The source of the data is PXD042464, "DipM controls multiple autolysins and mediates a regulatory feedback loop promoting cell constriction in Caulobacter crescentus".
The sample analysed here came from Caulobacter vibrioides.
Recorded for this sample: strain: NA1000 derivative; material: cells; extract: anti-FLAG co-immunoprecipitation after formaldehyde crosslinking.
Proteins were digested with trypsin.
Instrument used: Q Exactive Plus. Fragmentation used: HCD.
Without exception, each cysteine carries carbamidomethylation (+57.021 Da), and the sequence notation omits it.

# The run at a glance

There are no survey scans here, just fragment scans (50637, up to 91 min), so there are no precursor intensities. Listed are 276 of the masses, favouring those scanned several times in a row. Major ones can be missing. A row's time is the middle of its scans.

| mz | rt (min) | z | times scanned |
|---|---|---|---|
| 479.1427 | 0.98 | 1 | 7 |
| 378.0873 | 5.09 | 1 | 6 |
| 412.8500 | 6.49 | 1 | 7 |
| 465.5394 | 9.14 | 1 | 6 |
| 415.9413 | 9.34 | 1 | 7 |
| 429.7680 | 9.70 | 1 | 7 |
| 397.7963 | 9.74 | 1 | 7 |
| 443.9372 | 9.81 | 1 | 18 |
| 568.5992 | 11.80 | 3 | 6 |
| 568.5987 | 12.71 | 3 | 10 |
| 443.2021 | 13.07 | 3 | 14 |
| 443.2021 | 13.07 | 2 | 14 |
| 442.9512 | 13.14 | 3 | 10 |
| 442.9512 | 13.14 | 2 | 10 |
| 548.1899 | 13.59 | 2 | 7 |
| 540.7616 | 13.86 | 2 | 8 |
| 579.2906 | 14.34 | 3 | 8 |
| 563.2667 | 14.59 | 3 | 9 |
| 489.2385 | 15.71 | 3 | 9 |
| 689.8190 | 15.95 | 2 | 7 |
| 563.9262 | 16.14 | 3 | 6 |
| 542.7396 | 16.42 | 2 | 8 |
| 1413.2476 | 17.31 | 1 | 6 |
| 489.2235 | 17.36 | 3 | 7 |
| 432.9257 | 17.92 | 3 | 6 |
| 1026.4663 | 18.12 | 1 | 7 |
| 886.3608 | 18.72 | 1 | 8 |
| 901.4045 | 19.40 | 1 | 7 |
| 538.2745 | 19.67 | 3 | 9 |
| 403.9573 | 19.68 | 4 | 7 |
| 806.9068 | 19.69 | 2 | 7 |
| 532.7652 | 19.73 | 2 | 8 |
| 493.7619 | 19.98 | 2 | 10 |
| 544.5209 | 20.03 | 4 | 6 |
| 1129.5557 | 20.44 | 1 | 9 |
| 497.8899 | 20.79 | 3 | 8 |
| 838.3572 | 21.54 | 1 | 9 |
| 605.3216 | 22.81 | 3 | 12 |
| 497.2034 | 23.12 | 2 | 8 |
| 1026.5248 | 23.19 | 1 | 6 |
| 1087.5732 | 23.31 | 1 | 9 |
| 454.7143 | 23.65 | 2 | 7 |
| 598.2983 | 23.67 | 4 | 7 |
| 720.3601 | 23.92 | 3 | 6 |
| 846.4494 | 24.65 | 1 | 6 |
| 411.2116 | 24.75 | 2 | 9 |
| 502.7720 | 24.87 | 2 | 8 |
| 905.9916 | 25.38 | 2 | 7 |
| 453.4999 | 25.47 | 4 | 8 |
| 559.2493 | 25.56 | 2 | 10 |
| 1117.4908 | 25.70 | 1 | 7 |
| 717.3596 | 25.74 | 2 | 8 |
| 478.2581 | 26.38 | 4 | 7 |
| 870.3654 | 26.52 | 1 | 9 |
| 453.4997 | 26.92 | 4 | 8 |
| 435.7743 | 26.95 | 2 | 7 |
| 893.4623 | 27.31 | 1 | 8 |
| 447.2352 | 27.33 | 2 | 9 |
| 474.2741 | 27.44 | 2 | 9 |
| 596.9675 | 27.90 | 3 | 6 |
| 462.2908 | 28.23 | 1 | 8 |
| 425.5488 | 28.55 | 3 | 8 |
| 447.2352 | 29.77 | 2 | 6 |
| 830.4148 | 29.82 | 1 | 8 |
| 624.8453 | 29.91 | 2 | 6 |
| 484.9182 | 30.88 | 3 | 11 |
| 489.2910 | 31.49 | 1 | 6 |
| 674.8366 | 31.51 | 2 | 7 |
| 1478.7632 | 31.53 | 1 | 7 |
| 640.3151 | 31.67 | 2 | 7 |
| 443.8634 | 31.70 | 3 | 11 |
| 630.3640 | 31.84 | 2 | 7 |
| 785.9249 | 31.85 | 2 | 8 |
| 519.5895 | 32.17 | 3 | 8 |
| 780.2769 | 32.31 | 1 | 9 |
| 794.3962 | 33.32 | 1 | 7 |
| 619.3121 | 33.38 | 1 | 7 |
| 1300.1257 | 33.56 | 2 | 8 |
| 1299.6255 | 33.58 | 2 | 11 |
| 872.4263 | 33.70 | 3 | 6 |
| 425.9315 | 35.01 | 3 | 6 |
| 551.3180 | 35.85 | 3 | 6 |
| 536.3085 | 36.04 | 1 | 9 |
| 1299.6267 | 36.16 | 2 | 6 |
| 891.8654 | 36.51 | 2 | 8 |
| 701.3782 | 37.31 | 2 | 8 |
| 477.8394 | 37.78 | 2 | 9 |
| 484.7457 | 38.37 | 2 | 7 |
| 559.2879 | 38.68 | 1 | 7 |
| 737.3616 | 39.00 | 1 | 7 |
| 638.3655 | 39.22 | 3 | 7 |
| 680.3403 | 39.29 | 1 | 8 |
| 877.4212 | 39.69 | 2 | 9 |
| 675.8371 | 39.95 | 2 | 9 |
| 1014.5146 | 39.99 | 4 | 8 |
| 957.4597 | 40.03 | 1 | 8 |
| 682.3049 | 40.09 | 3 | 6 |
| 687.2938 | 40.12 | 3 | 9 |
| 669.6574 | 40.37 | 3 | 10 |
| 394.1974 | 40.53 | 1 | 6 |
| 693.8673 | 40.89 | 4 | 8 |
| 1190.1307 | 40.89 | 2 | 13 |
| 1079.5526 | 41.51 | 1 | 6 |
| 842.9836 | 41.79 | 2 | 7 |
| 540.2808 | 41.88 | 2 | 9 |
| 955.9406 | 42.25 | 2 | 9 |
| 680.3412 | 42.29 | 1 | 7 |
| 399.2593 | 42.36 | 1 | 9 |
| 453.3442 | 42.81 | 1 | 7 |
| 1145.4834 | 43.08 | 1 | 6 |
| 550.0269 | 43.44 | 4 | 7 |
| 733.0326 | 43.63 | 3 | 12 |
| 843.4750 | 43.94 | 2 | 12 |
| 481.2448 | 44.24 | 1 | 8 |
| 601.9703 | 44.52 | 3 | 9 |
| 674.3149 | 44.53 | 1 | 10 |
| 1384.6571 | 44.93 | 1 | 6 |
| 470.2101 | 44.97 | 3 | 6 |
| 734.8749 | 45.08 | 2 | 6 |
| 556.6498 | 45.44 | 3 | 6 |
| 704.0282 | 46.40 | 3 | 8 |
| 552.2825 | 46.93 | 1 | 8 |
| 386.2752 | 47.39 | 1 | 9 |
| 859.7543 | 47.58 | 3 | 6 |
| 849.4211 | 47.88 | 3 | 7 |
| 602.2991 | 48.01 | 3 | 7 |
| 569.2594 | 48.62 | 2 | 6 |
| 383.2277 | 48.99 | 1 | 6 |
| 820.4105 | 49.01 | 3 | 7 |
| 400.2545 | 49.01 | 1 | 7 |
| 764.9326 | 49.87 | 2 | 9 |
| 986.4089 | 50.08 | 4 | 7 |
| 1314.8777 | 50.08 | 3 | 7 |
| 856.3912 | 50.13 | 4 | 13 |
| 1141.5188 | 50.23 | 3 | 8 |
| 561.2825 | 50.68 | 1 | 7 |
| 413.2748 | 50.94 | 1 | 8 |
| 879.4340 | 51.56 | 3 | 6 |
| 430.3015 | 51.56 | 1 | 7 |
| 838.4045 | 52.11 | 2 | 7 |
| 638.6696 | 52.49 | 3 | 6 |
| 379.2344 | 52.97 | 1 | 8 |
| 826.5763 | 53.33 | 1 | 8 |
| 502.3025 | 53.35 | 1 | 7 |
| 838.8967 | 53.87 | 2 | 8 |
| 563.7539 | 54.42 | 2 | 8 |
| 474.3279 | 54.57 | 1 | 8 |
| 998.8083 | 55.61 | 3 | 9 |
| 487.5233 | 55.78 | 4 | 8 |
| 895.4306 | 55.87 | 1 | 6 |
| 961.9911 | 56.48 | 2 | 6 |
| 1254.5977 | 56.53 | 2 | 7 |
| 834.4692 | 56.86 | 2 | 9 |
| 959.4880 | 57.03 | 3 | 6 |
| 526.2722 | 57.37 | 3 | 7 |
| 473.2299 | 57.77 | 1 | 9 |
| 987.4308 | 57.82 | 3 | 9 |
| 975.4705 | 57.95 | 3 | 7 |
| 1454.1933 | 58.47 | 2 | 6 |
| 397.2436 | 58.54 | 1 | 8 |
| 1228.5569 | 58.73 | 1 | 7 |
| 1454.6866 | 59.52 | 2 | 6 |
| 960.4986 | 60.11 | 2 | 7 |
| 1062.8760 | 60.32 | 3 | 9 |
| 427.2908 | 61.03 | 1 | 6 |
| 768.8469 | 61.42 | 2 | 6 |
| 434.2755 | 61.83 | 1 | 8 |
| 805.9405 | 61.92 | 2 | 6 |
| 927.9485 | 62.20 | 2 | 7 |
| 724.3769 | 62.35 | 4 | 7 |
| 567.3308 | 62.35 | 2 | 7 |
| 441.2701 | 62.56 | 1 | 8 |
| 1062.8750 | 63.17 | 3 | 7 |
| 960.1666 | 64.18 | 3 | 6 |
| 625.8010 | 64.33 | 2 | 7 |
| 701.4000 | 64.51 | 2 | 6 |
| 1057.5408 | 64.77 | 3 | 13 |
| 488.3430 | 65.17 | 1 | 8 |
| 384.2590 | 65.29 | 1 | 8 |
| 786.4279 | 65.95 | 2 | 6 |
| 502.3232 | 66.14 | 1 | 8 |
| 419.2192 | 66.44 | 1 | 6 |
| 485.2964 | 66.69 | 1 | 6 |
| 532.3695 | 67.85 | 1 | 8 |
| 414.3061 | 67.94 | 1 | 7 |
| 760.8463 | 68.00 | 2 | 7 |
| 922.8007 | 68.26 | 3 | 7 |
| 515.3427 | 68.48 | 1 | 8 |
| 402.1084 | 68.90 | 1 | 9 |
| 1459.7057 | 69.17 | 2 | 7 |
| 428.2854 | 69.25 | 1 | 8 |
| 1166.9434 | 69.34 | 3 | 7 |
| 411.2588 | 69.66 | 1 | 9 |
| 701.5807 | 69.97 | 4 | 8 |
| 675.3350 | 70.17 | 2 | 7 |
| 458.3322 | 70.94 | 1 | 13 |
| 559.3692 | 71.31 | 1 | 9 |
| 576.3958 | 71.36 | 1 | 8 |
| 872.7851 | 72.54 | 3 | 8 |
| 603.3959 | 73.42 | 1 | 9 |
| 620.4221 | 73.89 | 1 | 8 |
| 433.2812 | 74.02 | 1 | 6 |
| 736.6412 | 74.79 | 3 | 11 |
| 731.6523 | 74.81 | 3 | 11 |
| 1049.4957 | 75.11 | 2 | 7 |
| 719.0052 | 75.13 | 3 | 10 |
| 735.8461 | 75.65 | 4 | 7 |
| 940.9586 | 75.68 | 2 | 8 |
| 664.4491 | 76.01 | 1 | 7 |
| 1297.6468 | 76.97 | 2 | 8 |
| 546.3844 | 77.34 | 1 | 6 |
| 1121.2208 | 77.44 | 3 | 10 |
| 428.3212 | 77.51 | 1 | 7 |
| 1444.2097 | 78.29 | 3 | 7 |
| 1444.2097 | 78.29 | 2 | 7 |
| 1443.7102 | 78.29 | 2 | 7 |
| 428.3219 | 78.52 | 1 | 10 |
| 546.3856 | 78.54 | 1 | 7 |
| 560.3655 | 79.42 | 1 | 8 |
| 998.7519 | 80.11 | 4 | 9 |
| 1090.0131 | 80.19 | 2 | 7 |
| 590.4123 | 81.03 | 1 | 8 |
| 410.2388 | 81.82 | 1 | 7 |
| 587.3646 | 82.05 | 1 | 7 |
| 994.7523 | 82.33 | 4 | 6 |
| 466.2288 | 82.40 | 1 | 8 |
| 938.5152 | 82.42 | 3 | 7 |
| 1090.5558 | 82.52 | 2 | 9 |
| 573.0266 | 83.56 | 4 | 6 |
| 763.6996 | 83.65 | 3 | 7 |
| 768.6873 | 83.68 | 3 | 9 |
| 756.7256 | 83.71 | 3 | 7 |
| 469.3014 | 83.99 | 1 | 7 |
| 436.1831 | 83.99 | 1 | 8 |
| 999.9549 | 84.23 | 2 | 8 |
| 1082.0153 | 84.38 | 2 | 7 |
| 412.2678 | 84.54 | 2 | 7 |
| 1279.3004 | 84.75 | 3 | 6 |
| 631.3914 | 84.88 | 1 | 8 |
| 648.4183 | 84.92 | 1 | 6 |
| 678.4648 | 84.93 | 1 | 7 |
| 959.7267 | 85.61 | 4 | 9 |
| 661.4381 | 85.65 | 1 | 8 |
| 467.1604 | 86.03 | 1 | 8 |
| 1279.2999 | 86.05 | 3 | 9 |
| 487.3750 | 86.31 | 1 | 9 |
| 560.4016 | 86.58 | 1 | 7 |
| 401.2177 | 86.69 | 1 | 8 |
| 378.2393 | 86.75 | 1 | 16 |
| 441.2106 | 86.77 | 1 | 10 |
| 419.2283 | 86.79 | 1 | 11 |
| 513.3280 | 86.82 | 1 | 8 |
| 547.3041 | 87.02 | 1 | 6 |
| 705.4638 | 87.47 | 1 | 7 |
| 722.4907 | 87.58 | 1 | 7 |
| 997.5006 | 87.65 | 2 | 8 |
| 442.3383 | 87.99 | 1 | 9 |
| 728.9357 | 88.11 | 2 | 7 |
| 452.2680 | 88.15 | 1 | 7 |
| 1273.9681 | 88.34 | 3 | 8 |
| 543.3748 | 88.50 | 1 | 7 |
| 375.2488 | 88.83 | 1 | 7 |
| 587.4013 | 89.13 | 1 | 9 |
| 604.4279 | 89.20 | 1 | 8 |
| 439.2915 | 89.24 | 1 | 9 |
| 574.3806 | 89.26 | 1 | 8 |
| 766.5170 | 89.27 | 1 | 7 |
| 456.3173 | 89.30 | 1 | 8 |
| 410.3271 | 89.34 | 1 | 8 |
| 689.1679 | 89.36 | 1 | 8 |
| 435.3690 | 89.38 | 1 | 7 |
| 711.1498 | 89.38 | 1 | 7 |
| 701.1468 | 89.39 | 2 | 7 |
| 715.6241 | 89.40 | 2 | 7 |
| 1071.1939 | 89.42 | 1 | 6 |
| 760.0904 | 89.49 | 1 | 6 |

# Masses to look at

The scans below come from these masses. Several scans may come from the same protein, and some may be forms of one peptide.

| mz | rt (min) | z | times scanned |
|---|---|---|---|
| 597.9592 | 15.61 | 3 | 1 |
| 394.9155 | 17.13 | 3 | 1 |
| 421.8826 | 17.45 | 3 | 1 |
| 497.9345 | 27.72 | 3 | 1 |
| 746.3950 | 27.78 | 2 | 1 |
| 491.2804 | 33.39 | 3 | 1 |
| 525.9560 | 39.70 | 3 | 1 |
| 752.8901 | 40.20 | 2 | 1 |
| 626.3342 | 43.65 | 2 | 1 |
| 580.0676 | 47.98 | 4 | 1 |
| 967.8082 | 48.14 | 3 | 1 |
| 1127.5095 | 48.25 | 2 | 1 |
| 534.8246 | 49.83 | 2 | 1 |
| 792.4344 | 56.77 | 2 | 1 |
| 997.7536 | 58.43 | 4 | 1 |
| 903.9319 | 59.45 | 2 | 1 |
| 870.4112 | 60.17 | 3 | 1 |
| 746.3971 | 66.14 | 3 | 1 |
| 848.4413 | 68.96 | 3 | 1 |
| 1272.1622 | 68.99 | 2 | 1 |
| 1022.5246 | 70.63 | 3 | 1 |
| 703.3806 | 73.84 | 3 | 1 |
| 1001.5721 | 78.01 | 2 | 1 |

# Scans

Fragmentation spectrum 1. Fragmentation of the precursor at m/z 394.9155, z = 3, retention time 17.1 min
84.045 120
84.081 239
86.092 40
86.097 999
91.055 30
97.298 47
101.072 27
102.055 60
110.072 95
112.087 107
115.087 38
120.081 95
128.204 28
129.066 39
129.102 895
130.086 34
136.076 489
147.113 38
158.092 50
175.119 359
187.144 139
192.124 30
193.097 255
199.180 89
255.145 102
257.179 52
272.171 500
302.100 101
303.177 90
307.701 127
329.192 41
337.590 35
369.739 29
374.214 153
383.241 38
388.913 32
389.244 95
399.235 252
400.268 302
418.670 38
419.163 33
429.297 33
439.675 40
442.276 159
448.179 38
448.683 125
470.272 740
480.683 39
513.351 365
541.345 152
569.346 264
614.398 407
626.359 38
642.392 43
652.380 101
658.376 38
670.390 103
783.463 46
Fragment annotation: 86.097 Imm-L/I, 470.272 b4, 272.171 y2, 614.398 y5, 513.351 y4, 175.119 y1, 400.268 y3, 569.346 b5, 399.235 b3, 84.081 Imm-K-NH3, 442.276 a4, 541.345 a5, 307.701 y5++, 84.045 Imm-E-H2O, 112.087 Imm-R-NH3, 670.390 b6, 255.145 y2-NH3, 652.380 b6-H2O, 389.244 parent-NH3+++, 102.055 Imm-E, 257.179 y4++, 158.092 y1-NH3, 642.392 a6, 383.241 y3-NH3, 388.913 parent-H2O+++, 192.124 y3-NH3++
Candidate: RLEAVTLKPR
Match probability: 99%
Also possible: n/a

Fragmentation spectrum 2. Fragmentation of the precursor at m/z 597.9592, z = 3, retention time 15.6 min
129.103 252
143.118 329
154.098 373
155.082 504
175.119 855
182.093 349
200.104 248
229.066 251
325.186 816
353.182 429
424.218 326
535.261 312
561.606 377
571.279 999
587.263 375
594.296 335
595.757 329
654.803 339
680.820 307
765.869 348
Fragment annotation: none made
Candidate: no confident match

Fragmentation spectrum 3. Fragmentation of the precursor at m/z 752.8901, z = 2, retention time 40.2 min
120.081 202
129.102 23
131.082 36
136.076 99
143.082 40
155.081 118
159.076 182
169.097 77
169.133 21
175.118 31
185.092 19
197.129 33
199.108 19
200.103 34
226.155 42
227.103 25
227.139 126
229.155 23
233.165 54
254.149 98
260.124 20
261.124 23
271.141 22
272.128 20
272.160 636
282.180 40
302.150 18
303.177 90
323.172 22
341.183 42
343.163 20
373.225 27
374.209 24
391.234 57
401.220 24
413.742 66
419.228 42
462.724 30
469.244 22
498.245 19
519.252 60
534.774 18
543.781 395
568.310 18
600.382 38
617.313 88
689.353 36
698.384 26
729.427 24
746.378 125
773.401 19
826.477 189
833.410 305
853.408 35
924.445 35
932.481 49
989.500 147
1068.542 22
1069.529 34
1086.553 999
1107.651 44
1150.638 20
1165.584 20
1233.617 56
Fragment annotation: 1086.553 y11, 272.160 b3, 543.781 y11++, 833.410 y8, 120.081 Imm-F, 159.076 b2, 989.500 y10, 746.378 y7, 155.081 int(PG), 254.149 b3-H2O, 303.177 y2, 617.313 y12++, 519.252 y4, 391.234 a4, 1233.617 y12, 932.481 y9, 419.228 b4, 341.183 int(PGVS), 131.082 a2, 689.353 y6, 1069.529 y11-NH3, 175.118 y1, 401.220 b4-H2O, 1068.542 y11-H2O, 302.150 int(FPG), 534.774 y11-H2O++
Candidate: SALFPGVSGAVSEQR
Match probability: 99%
Also possible: n/a
Apparently also in the isolation window: TGTPSPVAATEPVRDEPVVPAIPETPVRK (4+, m/z 753.41): 260.124 b3, 600.382 y5, 729.427 y6, 826.477 y7, 1107.651 y10

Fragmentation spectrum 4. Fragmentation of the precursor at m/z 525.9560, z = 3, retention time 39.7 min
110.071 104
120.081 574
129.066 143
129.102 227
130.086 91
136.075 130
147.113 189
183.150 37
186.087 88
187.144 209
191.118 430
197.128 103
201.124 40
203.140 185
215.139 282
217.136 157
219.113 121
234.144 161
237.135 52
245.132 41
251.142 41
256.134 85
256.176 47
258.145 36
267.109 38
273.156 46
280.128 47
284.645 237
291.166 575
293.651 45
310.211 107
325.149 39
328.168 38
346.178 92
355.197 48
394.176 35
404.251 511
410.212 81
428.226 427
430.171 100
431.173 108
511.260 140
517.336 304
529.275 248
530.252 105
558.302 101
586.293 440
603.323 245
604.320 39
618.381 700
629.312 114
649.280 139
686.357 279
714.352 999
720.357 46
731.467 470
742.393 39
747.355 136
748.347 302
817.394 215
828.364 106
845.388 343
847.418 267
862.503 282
Fragment annotation: 714.352 b7, 618.381 y6, 291.166 y3, 120.081 b2-NH3++, 404.251 y4, 731.467 y7, 586.293 b6, 428.226 b4, 845.388 b8, 517.336 y5, 862.503 y8, 215.139 int(LT), 686.357 a7, 529.275 b5, 284.645 b6-H2O++, 129.102 y1-H2O, 817.394 a8, 187.144 int(LT-CO), 147.113 y1, 234.144 y2, 217.136 int(ML-CO), 511.260 b5-H2O, 828.364 b8-NH3, 197.128 int(LT-H2O), 558.302 a6, 346.178 int(MLT), 130.086 y1-NH3, 186.087 int(GQ), 256.134 b5-H2O++, 410.212 b4-H2O, 256.176 b2, 273.156 y3-H2O, 293.651 b6++, 245.132 int(ML), 328.168 int(MLT-H2O), 258.145 int(IGS)
Candidate: RVGDTGQMLTLIGSK
Match probability: 99%
Also possible: n/a

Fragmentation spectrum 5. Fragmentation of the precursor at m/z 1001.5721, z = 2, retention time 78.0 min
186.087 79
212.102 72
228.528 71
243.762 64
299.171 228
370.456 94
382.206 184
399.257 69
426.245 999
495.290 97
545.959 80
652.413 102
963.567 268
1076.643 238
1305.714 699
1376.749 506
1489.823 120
Fragment annotation: 426.245 y4, 1305.714 y13, 1376.749 y14, 963.567 y9, 1076.643 y10, 299.171 b3, 382.206 b4-H2O, 1489.823 y15, 652.413 y6, 495.290 b5-H2O, 186.087 b2, 399.257 int(ALTL)
Candidate: NALTLLAGGDLPVDLLPPGR
Match probability: 90%
Also possible: n/a

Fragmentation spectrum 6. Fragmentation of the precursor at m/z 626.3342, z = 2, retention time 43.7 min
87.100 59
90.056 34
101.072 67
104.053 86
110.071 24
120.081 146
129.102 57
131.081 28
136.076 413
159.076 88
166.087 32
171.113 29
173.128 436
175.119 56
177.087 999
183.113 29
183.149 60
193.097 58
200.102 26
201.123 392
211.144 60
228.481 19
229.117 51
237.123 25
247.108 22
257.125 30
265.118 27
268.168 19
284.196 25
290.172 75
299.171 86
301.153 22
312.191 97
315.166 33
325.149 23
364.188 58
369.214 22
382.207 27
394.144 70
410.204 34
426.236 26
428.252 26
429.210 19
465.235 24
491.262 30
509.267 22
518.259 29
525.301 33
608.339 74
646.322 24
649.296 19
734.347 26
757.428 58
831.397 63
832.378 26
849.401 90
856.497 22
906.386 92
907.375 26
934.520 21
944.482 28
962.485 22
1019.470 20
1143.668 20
Fragment annotation: 177.087 y2, 173.128 a2, 136.076 Imm-Y, 201.123 b2, 849.401 b8, 159.076 y2-H2O, 299.171 int(QGL), 290.172 y3, 101.072 Imm-Q, 831.397 b8-H2O, 364.188 b3, 90.056 y1, 257.125 int(QQ), 183.113 b2-H2O, 518.259 b5-H2O, 171.113 int(GL), 944.482 b9-H2O, 265.118 int(YT), 832.378 b8-NH3, 200.102 int(AQ), 284.196 int(GLI), 237.123 int(YT-CO), 465.235 b4, 646.322 b6-H2O, 301.153 int(TAQ), 962.485 b9, 247.108 int(YT-H2O), 429.210 int(TAQQ)
Candidate: SLYTAQQGLISA
Match probability: 99%
Also possible: n/a

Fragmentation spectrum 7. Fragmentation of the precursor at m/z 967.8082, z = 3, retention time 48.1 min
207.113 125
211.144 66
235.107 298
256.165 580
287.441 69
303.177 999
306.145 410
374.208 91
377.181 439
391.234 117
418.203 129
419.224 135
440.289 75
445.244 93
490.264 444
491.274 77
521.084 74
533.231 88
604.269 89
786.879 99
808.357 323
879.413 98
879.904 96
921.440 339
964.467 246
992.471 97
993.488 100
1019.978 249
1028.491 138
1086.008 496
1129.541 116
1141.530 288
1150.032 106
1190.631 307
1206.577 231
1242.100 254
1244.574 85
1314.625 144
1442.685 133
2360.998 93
Fragment annotation: 303.177 y2, 256.165 b3, 1086.008 y20++, 490.264 b5, 377.181 int(AAYA), 306.145 int(AAY), 921.440 y8, 808.357 y7, 235.107 int(AY), 1141.530 y21-NH3++, 1242.100 y23++, 1019.978 y19-NH3++, 964.467 y18++, 1206.577 y22++, 1314.625 y12, 1028.491 y19++, 419.224 b4, 1442.685 y13, 418.203 y3, 207.113 int(AY-CO), 391.234 a4, 1129.541 y10, 1150.032 y21++, 879.413 y16++, 992.471 y9, 604.269 y5, 533.231 y4
Candidate: IAAYALQDQGLDTVQANHALGFADDQR
Match probability: 99%
Also possible: n/a

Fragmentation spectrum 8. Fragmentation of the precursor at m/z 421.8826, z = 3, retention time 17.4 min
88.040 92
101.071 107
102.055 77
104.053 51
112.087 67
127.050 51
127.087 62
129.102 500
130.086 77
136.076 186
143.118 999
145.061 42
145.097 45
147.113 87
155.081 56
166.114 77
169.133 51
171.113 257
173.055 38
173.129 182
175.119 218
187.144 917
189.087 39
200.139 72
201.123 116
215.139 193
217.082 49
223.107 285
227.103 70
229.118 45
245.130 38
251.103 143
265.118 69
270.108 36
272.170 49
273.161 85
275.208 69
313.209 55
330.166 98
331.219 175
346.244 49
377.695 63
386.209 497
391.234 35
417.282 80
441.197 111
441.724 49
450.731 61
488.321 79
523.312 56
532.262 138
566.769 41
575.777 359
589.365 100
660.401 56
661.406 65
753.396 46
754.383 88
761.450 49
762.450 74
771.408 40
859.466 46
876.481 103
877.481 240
Fragment annotation: 386.209 y6++, 575.777 y9++, 175.119 y1, 136.076 Imm-Y, 173.129 a2, 331.219 y2, 532.262 y8++, 201.123 b2, 441.197 int(PEVD), 88.040 Imm-D, 754.383 y6-NH3, 273.161 y4++, 166.114 y2++, 102.055 Imm-E, 112.087 Imm-R-NH3, 377.695 y6-NH3++, 450.731 y7++, 313.209 y2-H2O, 441.724 y7-H2O++, 753.396 y6-H2O, 566.769 y9-H2O++, 771.408 y6
Candidate: ISYEPEVDRR
Match probability: 99%
Also possible: n/a
Apparently also in the isolation window: AVTLDTATAAAKK (3+, m/z 420.91): 147.113 y1, 171.113 b2, 275.208 y2, 346.244 y3, 417.282 y4, 488.321 y5, 589.365 y6, 660.401 y7, 761.450 y8, 876.481 y9

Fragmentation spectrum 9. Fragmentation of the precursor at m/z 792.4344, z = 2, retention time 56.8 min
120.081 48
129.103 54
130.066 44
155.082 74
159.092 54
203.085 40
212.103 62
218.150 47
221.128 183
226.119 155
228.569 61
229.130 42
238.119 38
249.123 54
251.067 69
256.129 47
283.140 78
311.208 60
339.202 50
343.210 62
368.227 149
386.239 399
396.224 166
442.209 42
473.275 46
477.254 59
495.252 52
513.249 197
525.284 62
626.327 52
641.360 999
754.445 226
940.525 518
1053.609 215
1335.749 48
Fragment annotation: 641.360 y7, 940.525 y9, 386.239 y4, 754.445 y8, 1053.609 y10, 513.249 b6-H2O, 221.128 a2, 226.119 int(PGA), 368.227 y4-H2O, 283.140 int(GPGA), 155.082 int(GP), 525.284 int(PGAIW), 212.103 int(GPG), 129.103 y1-H2O, 249.123 b2, 159.092 Imm-W, 626.327 b7-H2O, 339.202 int(PGAI), 1335.749 y14, 120.081 Imm-F, 218.150 y2, 256.129 int(PAS), 473.275 y5, 442.209 b5-H2O, 238.119 int(PAS-H2O)
Candidate: TFGPGAIWIPASPAAK
Match probability: 99%
Also possible: n/a

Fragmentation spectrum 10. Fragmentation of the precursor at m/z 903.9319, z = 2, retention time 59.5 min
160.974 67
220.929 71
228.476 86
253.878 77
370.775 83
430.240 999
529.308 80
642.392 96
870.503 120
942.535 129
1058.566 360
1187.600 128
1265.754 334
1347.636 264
Fragment annotation: 430.240 y4, 1058.566 y10, 1347.636 y12, 1187.600 y11, 870.503 y8, 642.392 y6, 529.308 y5
Candidate: TGLGMCEGMLDLVPSAR
Match probability: 90%
Also possible: n/a

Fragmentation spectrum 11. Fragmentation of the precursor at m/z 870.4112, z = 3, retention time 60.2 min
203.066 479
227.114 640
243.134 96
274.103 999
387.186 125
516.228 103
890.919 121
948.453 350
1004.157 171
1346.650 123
Fragment annotation: 274.103 b3, 227.114 y2, 203.066 b2, 948.453 y9, 387.186 b4, 1346.650 y13, 890.919 y17++, 516.228 b5, 243.134 int(IE)
Candidate: SDAIEAELGFTEGPMIHADDLAVAH
Match probability: 90%
Also possible: n/a

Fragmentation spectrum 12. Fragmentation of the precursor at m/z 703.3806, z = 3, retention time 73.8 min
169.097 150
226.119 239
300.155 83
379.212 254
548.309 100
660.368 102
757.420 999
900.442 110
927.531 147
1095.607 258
Fragment annotation: 757.420 y7, 1095.607 y11, 379.212 y7++, 226.119 int(PAG), 169.097 int(PA), 927.531 y9, 900.442 b9, 660.368 y6, 548.309 y11++, 300.155 b3
Candidate: LDADSVLADLPAGLPSDVLAR
Match probability: 90%
Also possible: n/a

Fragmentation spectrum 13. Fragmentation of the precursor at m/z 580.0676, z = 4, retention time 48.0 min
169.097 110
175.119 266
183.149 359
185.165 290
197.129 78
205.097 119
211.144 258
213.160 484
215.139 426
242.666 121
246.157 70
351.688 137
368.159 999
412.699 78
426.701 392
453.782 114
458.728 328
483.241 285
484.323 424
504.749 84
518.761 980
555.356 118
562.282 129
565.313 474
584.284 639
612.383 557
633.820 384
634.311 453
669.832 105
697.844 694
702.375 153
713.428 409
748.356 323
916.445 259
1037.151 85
Fragment annotation: 518.761 b10++, 697.844 b14++, 584.284 b11++, 612.383 y6, 213.160 int(LV), 215.139 int(LT), 484.323 y4, 713.428 y7, 426.701 b8++, 633.820 b12++, 183.149 int(PL-CO), 185.165 int(LV-CO), 483.241 b9++, 175.119 y1, 211.144 int(PL), 242.666 y4++, 555.356 y5, 169.097 int(AP), 197.129 int(LT-H2O)
Candidate: SRIDGGEHLAMVAGPLTGAPLVR
Match probability: 99%
Also possible: n/a

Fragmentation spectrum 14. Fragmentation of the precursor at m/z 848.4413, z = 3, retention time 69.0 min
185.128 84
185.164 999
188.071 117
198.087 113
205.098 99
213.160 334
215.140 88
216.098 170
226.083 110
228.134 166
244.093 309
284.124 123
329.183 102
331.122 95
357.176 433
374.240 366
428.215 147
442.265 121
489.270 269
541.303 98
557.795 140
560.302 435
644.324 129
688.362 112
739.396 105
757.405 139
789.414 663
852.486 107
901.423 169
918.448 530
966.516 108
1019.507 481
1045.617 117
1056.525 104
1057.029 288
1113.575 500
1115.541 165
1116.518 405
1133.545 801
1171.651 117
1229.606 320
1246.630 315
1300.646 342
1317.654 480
Fragment annotation: 185.164 a2, 1133.545 y10, 789.414 y7, 918.448 y8, 1113.575 b10, 1019.507 y9, 1317.654 y12, 560.302 y5, 357.176 int(INE), 1116.518 y10-NH3, 374.240 y3, 1300.646 y12-NH3, 213.160 b2, 1229.606 y11-NH3, 1246.630 y11, 244.093 int(NE), 489.270 y4, 216.098 int(TN), 901.423 y8-NH3, 228.134 int(IN), 1115.541 y10-H2O, 428.215 int(NEIA), 757.405 b7, 644.324 b6, 442.265 int(NTLI), 198.087 int(TN-H2O), 688.362 y6, 226.083 int(NE-H2O), 966.516 b9-H2O, 852.486 b8-H2O, 739.396 b7-H2O, 329.183 int(NTL), 331.122 int(DTN), 215.140 int(TL), 185.128 int(IA)
Candidate: IVDTNTLINEIALNTETQADNLK
Match probability: 99%
Also possible: n/a

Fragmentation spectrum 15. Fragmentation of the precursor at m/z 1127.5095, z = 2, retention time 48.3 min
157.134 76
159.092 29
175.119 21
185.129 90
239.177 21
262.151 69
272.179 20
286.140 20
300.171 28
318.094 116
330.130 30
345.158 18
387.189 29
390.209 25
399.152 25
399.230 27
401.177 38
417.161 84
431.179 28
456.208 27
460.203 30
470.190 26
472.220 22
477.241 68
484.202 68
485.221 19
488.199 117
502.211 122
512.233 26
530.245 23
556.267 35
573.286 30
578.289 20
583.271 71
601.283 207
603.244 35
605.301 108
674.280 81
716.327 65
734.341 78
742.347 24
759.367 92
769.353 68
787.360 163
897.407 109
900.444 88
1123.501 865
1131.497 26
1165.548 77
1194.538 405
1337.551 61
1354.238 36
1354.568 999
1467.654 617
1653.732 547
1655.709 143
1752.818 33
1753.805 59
Fragment annotation: 1354.568 y12, 1123.501 y10, 1467.654 y13, 1653.732 y14, 1194.538 y11, 601.283 b6, 787.360 b7, 502.211 b5, 318.094 int(SDD), 897.407 y8, 605.301 y6, 759.367 a7, 185.129 b2, 900.444 b8, 417.161 int(SDDV), 734.341 y7, 157.134 a2, 583.271 b6-H2O, 262.151 y2, 769.353 b7-H2O, 477.241 y5, 484.202 b5-H2O, 716.327 y7-H2O, 1337.551 y12-NH3, 573.286 a6, 330.130 int(DDV), 460.203 int(WIC), 159.092 Imm-W, 387.189 b4, 431.179 int(LSDD), 300.171 int(WI), 390.209 y4, 175.119 y1, 345.158 int(ICA)
Candidate: ALSDDVWICAPEYEQSGASR
Match probability: 99%
Also possible: n/a

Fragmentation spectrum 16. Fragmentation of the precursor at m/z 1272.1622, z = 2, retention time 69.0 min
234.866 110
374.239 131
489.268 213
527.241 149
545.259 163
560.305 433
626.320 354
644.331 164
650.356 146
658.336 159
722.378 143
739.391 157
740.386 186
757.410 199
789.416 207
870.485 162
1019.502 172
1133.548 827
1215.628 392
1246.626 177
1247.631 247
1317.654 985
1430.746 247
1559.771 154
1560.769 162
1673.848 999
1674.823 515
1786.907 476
The same neutral mass as scan 14, in a different charge state and at about the same time. Recurring here: scan 14's y3, y4, y5, y7, y9, y10, y11 and y12.
Fragment annotation: 1673.848 y15, 1317.654 y12, 1133.548 y10, 1786.907 y16, 560.305 y5, 1215.628 y22++, 626.320 b6-H2O, 1430.746 y13, 1247.631 y11 isotope, 489.268 y4, 789.416 y7, 757.410 b7, 740.386 b7-NH3, 1246.626 y11, 1019.502 y9, 644.331 b6, 1560.769 y14 isotope, 870.485 b8, 739.391 b7-H2O, 1559.771 y14, 374.239 y3
Candidate: IVDTNTLINEIALNTETQADNLK
Match probability: 99%
Also possible: n/a

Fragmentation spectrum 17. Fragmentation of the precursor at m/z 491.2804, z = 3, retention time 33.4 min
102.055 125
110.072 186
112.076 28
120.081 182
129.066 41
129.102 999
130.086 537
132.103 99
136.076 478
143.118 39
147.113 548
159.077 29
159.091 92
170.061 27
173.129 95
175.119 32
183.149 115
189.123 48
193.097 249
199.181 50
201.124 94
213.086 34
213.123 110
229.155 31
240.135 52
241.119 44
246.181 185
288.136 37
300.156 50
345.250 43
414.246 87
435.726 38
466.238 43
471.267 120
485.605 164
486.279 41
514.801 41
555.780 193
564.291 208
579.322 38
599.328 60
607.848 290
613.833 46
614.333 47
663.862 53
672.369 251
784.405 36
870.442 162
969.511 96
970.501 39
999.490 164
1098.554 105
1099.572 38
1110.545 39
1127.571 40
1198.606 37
Fragment annotation: 129.102 y1-H2O, 147.113 y1, 130.086 y1-NH3, 607.848 y10++, 672.369 y11++, 564.291 b9++, 555.780 b9-NH3++, 246.181 y2, 485.605 parent-NH3+++, 102.055 Imm-E, 173.129 y3++, 159.091 Imm-W, 599.328 y10-NH3++, 663.862 y11-NH3++, 240.135 b2-H2O, 614.333 b10++ isotope, 613.833 b10++, 241.119 b2-NH3, 345.250 y3, 514.801 y9++, 1127.571 b9, 1110.545 b9-NH3, 229.155 y2-NH3
Candidate: KEWGDRLIEVVK
Match probability: 99%
Also possible: n/a

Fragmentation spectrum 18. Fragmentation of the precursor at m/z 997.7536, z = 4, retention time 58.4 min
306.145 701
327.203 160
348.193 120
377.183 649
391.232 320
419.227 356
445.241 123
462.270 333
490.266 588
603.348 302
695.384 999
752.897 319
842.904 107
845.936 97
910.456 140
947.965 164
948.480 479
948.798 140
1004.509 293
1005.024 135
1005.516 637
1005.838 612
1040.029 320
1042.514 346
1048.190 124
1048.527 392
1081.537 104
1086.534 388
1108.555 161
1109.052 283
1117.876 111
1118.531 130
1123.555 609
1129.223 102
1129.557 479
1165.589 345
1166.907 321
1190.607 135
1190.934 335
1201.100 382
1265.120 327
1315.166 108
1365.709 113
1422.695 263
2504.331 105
Compared with scan 7, this peptide measures about 1086.58 Da heavier. Recurring here: scan 7's b4 and b5. Moved by the same mass, divided by the ion's charge: that scan's y16++ to 1422.695 (y26++ here).
Fragment annotation: 695.384 y12++, 306.145 int(AAY), 377.183 int(AAYA), 1005.516 y28+++, 490.266 b5, 1048.527 y29+++ isotope, 1086.534 y30+++, 1201.100 y22++, 419.227 b4, 1165.589 y21++, 1190.934 y33+++ isotope, 462.270 a5, 1265.120 y23++, 1166.907 y32+++, 391.232 a4, 1040.029 y19++, 752.897 y13++, 603.348 b6, 1004.509 y18++, 1109.052 y20++ isotope, 1422.695 y26++, 947.965 y17++, 1108.555 y20++, 910.456 y25+++, 948.798 y26+++, 1190.607 y33+++, 1048.190 y29+++, 348.193 int(YAL), 1129.223 y31+++, 845.936 y15++
Candidate: IAAYALQDQGLDTVQANHALGFADDQRDYGVAAQILR
Match probability: 99%
Also possible: n/a

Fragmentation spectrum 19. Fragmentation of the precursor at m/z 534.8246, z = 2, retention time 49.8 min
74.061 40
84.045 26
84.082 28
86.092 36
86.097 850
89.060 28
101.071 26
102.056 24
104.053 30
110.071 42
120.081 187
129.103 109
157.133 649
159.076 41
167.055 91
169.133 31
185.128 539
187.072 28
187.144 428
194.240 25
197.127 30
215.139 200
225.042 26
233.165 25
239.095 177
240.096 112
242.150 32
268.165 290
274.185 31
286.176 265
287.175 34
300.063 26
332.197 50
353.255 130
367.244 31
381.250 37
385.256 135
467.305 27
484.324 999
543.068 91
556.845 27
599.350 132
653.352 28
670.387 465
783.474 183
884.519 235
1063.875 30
Fragment annotation: 484.324 y4, 86.097 Imm-L/I, 157.133 a2, 185.128 b2, 670.387 y6, 187.144 int(LT-CO), 268.165 b3-H2O, 286.176 b3, 884.519 y8, 215.139 int(LT), 783.474 y7, 599.350 y5, 159.076 int(AD-CO), 74.061 Imm-T, 381.250 b4-H2O, 367.244 int(PIR), 274.185 y2, 197.127 int(LT-H2O), 187.072 int(AD)
Candidate: ALTLADPIRV
Match probability: 99%
Also possible: n/a

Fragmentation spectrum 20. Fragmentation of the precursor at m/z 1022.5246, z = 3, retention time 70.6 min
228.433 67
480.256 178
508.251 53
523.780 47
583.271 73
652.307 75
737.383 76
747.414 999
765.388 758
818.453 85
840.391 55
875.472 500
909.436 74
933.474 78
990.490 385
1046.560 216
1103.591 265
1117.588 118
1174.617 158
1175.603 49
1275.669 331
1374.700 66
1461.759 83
Fragment annotation: 747.414 y7, 765.388 b8, 875.472 y9, 990.490 y10, 1275.669 y13, 1103.591 y11, 1046.560 b11, 480.256 y4, 1174.617 y12, 1117.588 b12, 818.453 y8, 1461.759 y15, 933.474 b10, 652.307 b7, 583.271 int(PALADD), 508.251 b5, 523.780 b11++
Candidate: HAADLSGLPALADDSGLSVTALDGAPGIFSAR
Match probability: 90%
Also possible: n/a

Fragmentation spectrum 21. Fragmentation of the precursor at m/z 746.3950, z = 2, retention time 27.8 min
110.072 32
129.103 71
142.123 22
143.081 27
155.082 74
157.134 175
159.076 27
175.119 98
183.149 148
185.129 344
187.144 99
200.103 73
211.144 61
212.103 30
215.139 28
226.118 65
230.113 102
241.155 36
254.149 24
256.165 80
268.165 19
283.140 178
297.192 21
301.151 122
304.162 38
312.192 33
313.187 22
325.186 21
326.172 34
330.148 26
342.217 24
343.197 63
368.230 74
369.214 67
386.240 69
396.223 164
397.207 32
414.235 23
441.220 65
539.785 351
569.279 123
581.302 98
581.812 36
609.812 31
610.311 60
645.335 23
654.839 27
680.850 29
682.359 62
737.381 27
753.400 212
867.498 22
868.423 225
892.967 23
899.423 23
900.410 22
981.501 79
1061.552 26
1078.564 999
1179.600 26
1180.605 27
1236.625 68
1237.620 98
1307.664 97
Fragment annotation: 1078.564 y9, 539.785 y9++, 185.129 b2, 868.423 y7, 753.400 y6, 157.134 a2, 396.223 b5-H2O, 183.149 int(PI-CO), 569.279 y4, 301.151 int(AAGT), 230.113 int(AGT), 1237.620 y11 isotope, 175.119 y1, 581.302 y10-H2O++, 1307.664 y12, 256.165 b3, 200.103 int(AAG), 386.240 a5, 1236.625 y11, 369.214 int(GTPI), 441.220 y3, 682.359 y5, 211.144 int(PI), 610.311 y11-NH3++, 304.162 y2, 326.172 int(PID), 312.192 int(TPI), 397.207 int(PIDA), 110.072 Imm-H, 609.812 y11-H2O++, 212.103 int(AGT-H2O), 680.850 y13-H2O++, 143.081 int(AA), 159.076 int(GT), 645.335 y12-H2O++, 414.235 b5, 313.187 b4
Candidate: IAAGTPIDAIQHER
Match probability: 90%
Also possible: n/a

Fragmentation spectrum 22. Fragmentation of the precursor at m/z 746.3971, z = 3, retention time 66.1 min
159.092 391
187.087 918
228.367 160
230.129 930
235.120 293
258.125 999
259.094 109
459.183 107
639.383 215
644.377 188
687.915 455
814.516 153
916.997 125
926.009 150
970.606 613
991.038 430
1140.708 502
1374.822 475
Fragment annotation: 258.125 b2, 230.129 a2, 970.606 y9, 1140.708 y11, 1374.822 y13, 687.915 y13++, 159.092 Imm-W, 235.120 int(PH), 639.383 y12++, 814.516 y7, 926.009 y17++, 916.997 y17-H2O++, 259.094 int(EE)
Candidate: AWEEAFEPHGIGVAQILLTR
Match probability: 90%
Also possible: n/a

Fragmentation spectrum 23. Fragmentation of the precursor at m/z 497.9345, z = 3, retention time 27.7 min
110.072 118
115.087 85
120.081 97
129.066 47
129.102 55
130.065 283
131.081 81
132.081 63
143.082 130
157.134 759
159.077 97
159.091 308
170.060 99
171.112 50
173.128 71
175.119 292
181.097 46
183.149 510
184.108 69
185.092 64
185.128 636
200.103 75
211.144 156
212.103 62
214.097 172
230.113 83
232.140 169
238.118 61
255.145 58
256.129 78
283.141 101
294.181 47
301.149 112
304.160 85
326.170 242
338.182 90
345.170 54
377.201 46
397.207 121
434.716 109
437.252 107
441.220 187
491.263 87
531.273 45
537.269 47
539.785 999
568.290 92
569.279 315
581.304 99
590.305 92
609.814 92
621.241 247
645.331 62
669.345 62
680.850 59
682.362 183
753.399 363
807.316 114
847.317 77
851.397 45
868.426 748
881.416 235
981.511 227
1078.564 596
Same neutral mass as scan 21, in a different charge state and at about the same time. The peaks in common include that scan's y2, y3, y4, y5, y6, y7, y9 and y9++.
Fragment annotation: 539.785 y9++, 157.134 a2, 868.426 y7, 185.128 b2, 1078.564 y9, 183.149 int(PI-CO), 753.399 y6, 569.279 y4, 175.119 y1, 326.170 int(PID), 981.511 y8, 441.220 y3, 682.362 y5, 211.144 int(PI), 143.082 int(AA), 397.207 int(PIDA), 110.072 Imm-H, 301.149 int(AAGT), 434.716 y7++, 581.304 y10-H2O++, 159.077 int(GT), 590.305 y10++, 609.814 y11-H2O++, 491.263 y8++, 115.087 int(AA-CO), 304.160 y2, 230.113 int(AGT), 131.081 int(GT-CO), 256.129 int(GTP), 200.103 int(AAG), 645.331 y12-H2O++, 212.103 int(AGT-H2O), 238.118 int(GTP-H2O), 680.850 y13-H2O++, 129.066 int(AG), 377.201 y6++, 851.397 y7-NH3, 531.273 y9-NH3++
Candidate: IAAGTPIDAIQHER
Match probability: 99%
Also possible: n/a

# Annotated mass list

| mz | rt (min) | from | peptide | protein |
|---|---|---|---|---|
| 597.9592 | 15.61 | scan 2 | not assigned | - |
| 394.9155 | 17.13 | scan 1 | RLEAVTLKPR | cleD |
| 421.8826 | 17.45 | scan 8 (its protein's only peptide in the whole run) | ISYEPEVDRR | cspA (rests on one peptide) |
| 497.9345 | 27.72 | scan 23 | IAAGTPIDAIQHER | lexA |
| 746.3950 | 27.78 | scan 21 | IAAGTPIDAIQHER | lexA |
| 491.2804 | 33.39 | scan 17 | KEWGDRLIEVVK | Methyl-accepting chemotaxis protein (A0A0H3CEE6) |
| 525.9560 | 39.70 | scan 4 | RVGDTGQMLTLIGSK | Methyl-accepting chemotaxis protein (A0A0H3CEE6) |
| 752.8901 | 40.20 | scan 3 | SALFPGVSGAVSEQR | Outer membrane efflux protein (A0A0H3C7Y7) |
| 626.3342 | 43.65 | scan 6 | SLYTAQQGLISA | Outer membrane efflux protein (A0A0H3C7Y7) |
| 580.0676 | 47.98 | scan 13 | SRIDGGEHLAMVAGPLTGAPLVR | ribA |
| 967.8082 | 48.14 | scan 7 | IAAYALQDQGLDTVQANHALGFADDQR | ribA |
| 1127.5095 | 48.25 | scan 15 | ALSDDVWICAPEYEQSGASR | surE |
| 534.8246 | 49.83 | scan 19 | ALTLADPIRV | surE |
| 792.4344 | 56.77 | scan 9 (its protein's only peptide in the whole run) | TFGPGAIWIPASPAAK | M14 peptidase-family protein (A0A0H3C6B8) (rests on one peptide) |
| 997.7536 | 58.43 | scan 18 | IAAYALQDQGLDTVQANHALGFADDQRDYGVAAQILR | ribA |
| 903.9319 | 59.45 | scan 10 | TGLGMCEGMLDLVPSAR | upp |
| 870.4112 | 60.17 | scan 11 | SDAIEAELGFTEGPMIHADDLAVAH | proB |
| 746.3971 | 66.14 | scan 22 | AWEEAFEPHGIGVAQILLTR | proB |
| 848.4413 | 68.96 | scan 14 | IVDTNTLINEIALNTETQADNLK | Methyl-accepting chemotaxis protein (A0A0H3CEE6) |
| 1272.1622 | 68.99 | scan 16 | IVDTNTLINEIALNTETQADNLK | Methyl-accepting chemotaxis protein (A0A0H3CEE6) |
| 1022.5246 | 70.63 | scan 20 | HAADLSGLPALADDSGLSVTALDGAPGIFSAR | CC_0146 |
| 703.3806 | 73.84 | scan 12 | LDADSVLADLPAGLPSDVLAR | Outer membrane efflux protein (A0A0H3C7Y7) |
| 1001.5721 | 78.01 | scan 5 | NALTLLAGGDLPVDLLPPGR | Outer membrane efflux protein (A0A0H3C7Y7) |

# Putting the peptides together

- Scans 3, 5, 6 and 12: 4 peptides of Outer membrane efflux protein (CCNA_00849, A0A0H3C7Y7). These scans cover residues 95-109, 245-285 and 434-445 of its 467 residues.
- Scans 4, 14, 16 and 17: 3 peptides of Methyl-accepting chemotaxis protein (CCNA_03247, A0A0H3CEE6). These scans cover residues 126-137 and 507-544 of its 613 residues.
- Scans 7, 13 and 18: 3 peptides of Multifunctional fusion protein (ribA, A0A0H3C6U2). These scans cover residues 228-250 and 304-340 of its 400 residues.
- Scans 11 and 22: 2 peptides of Glutamate 5-kinase (proB, B8GYI6). These scans cover residues 95-114 and 353-377 of its 377 residues.
- Scans 15 and 19: 2 peptides of 5'-nucleotidase SurE (surE, B8GX52). These scans cover residues 25-54 of its 263 residues.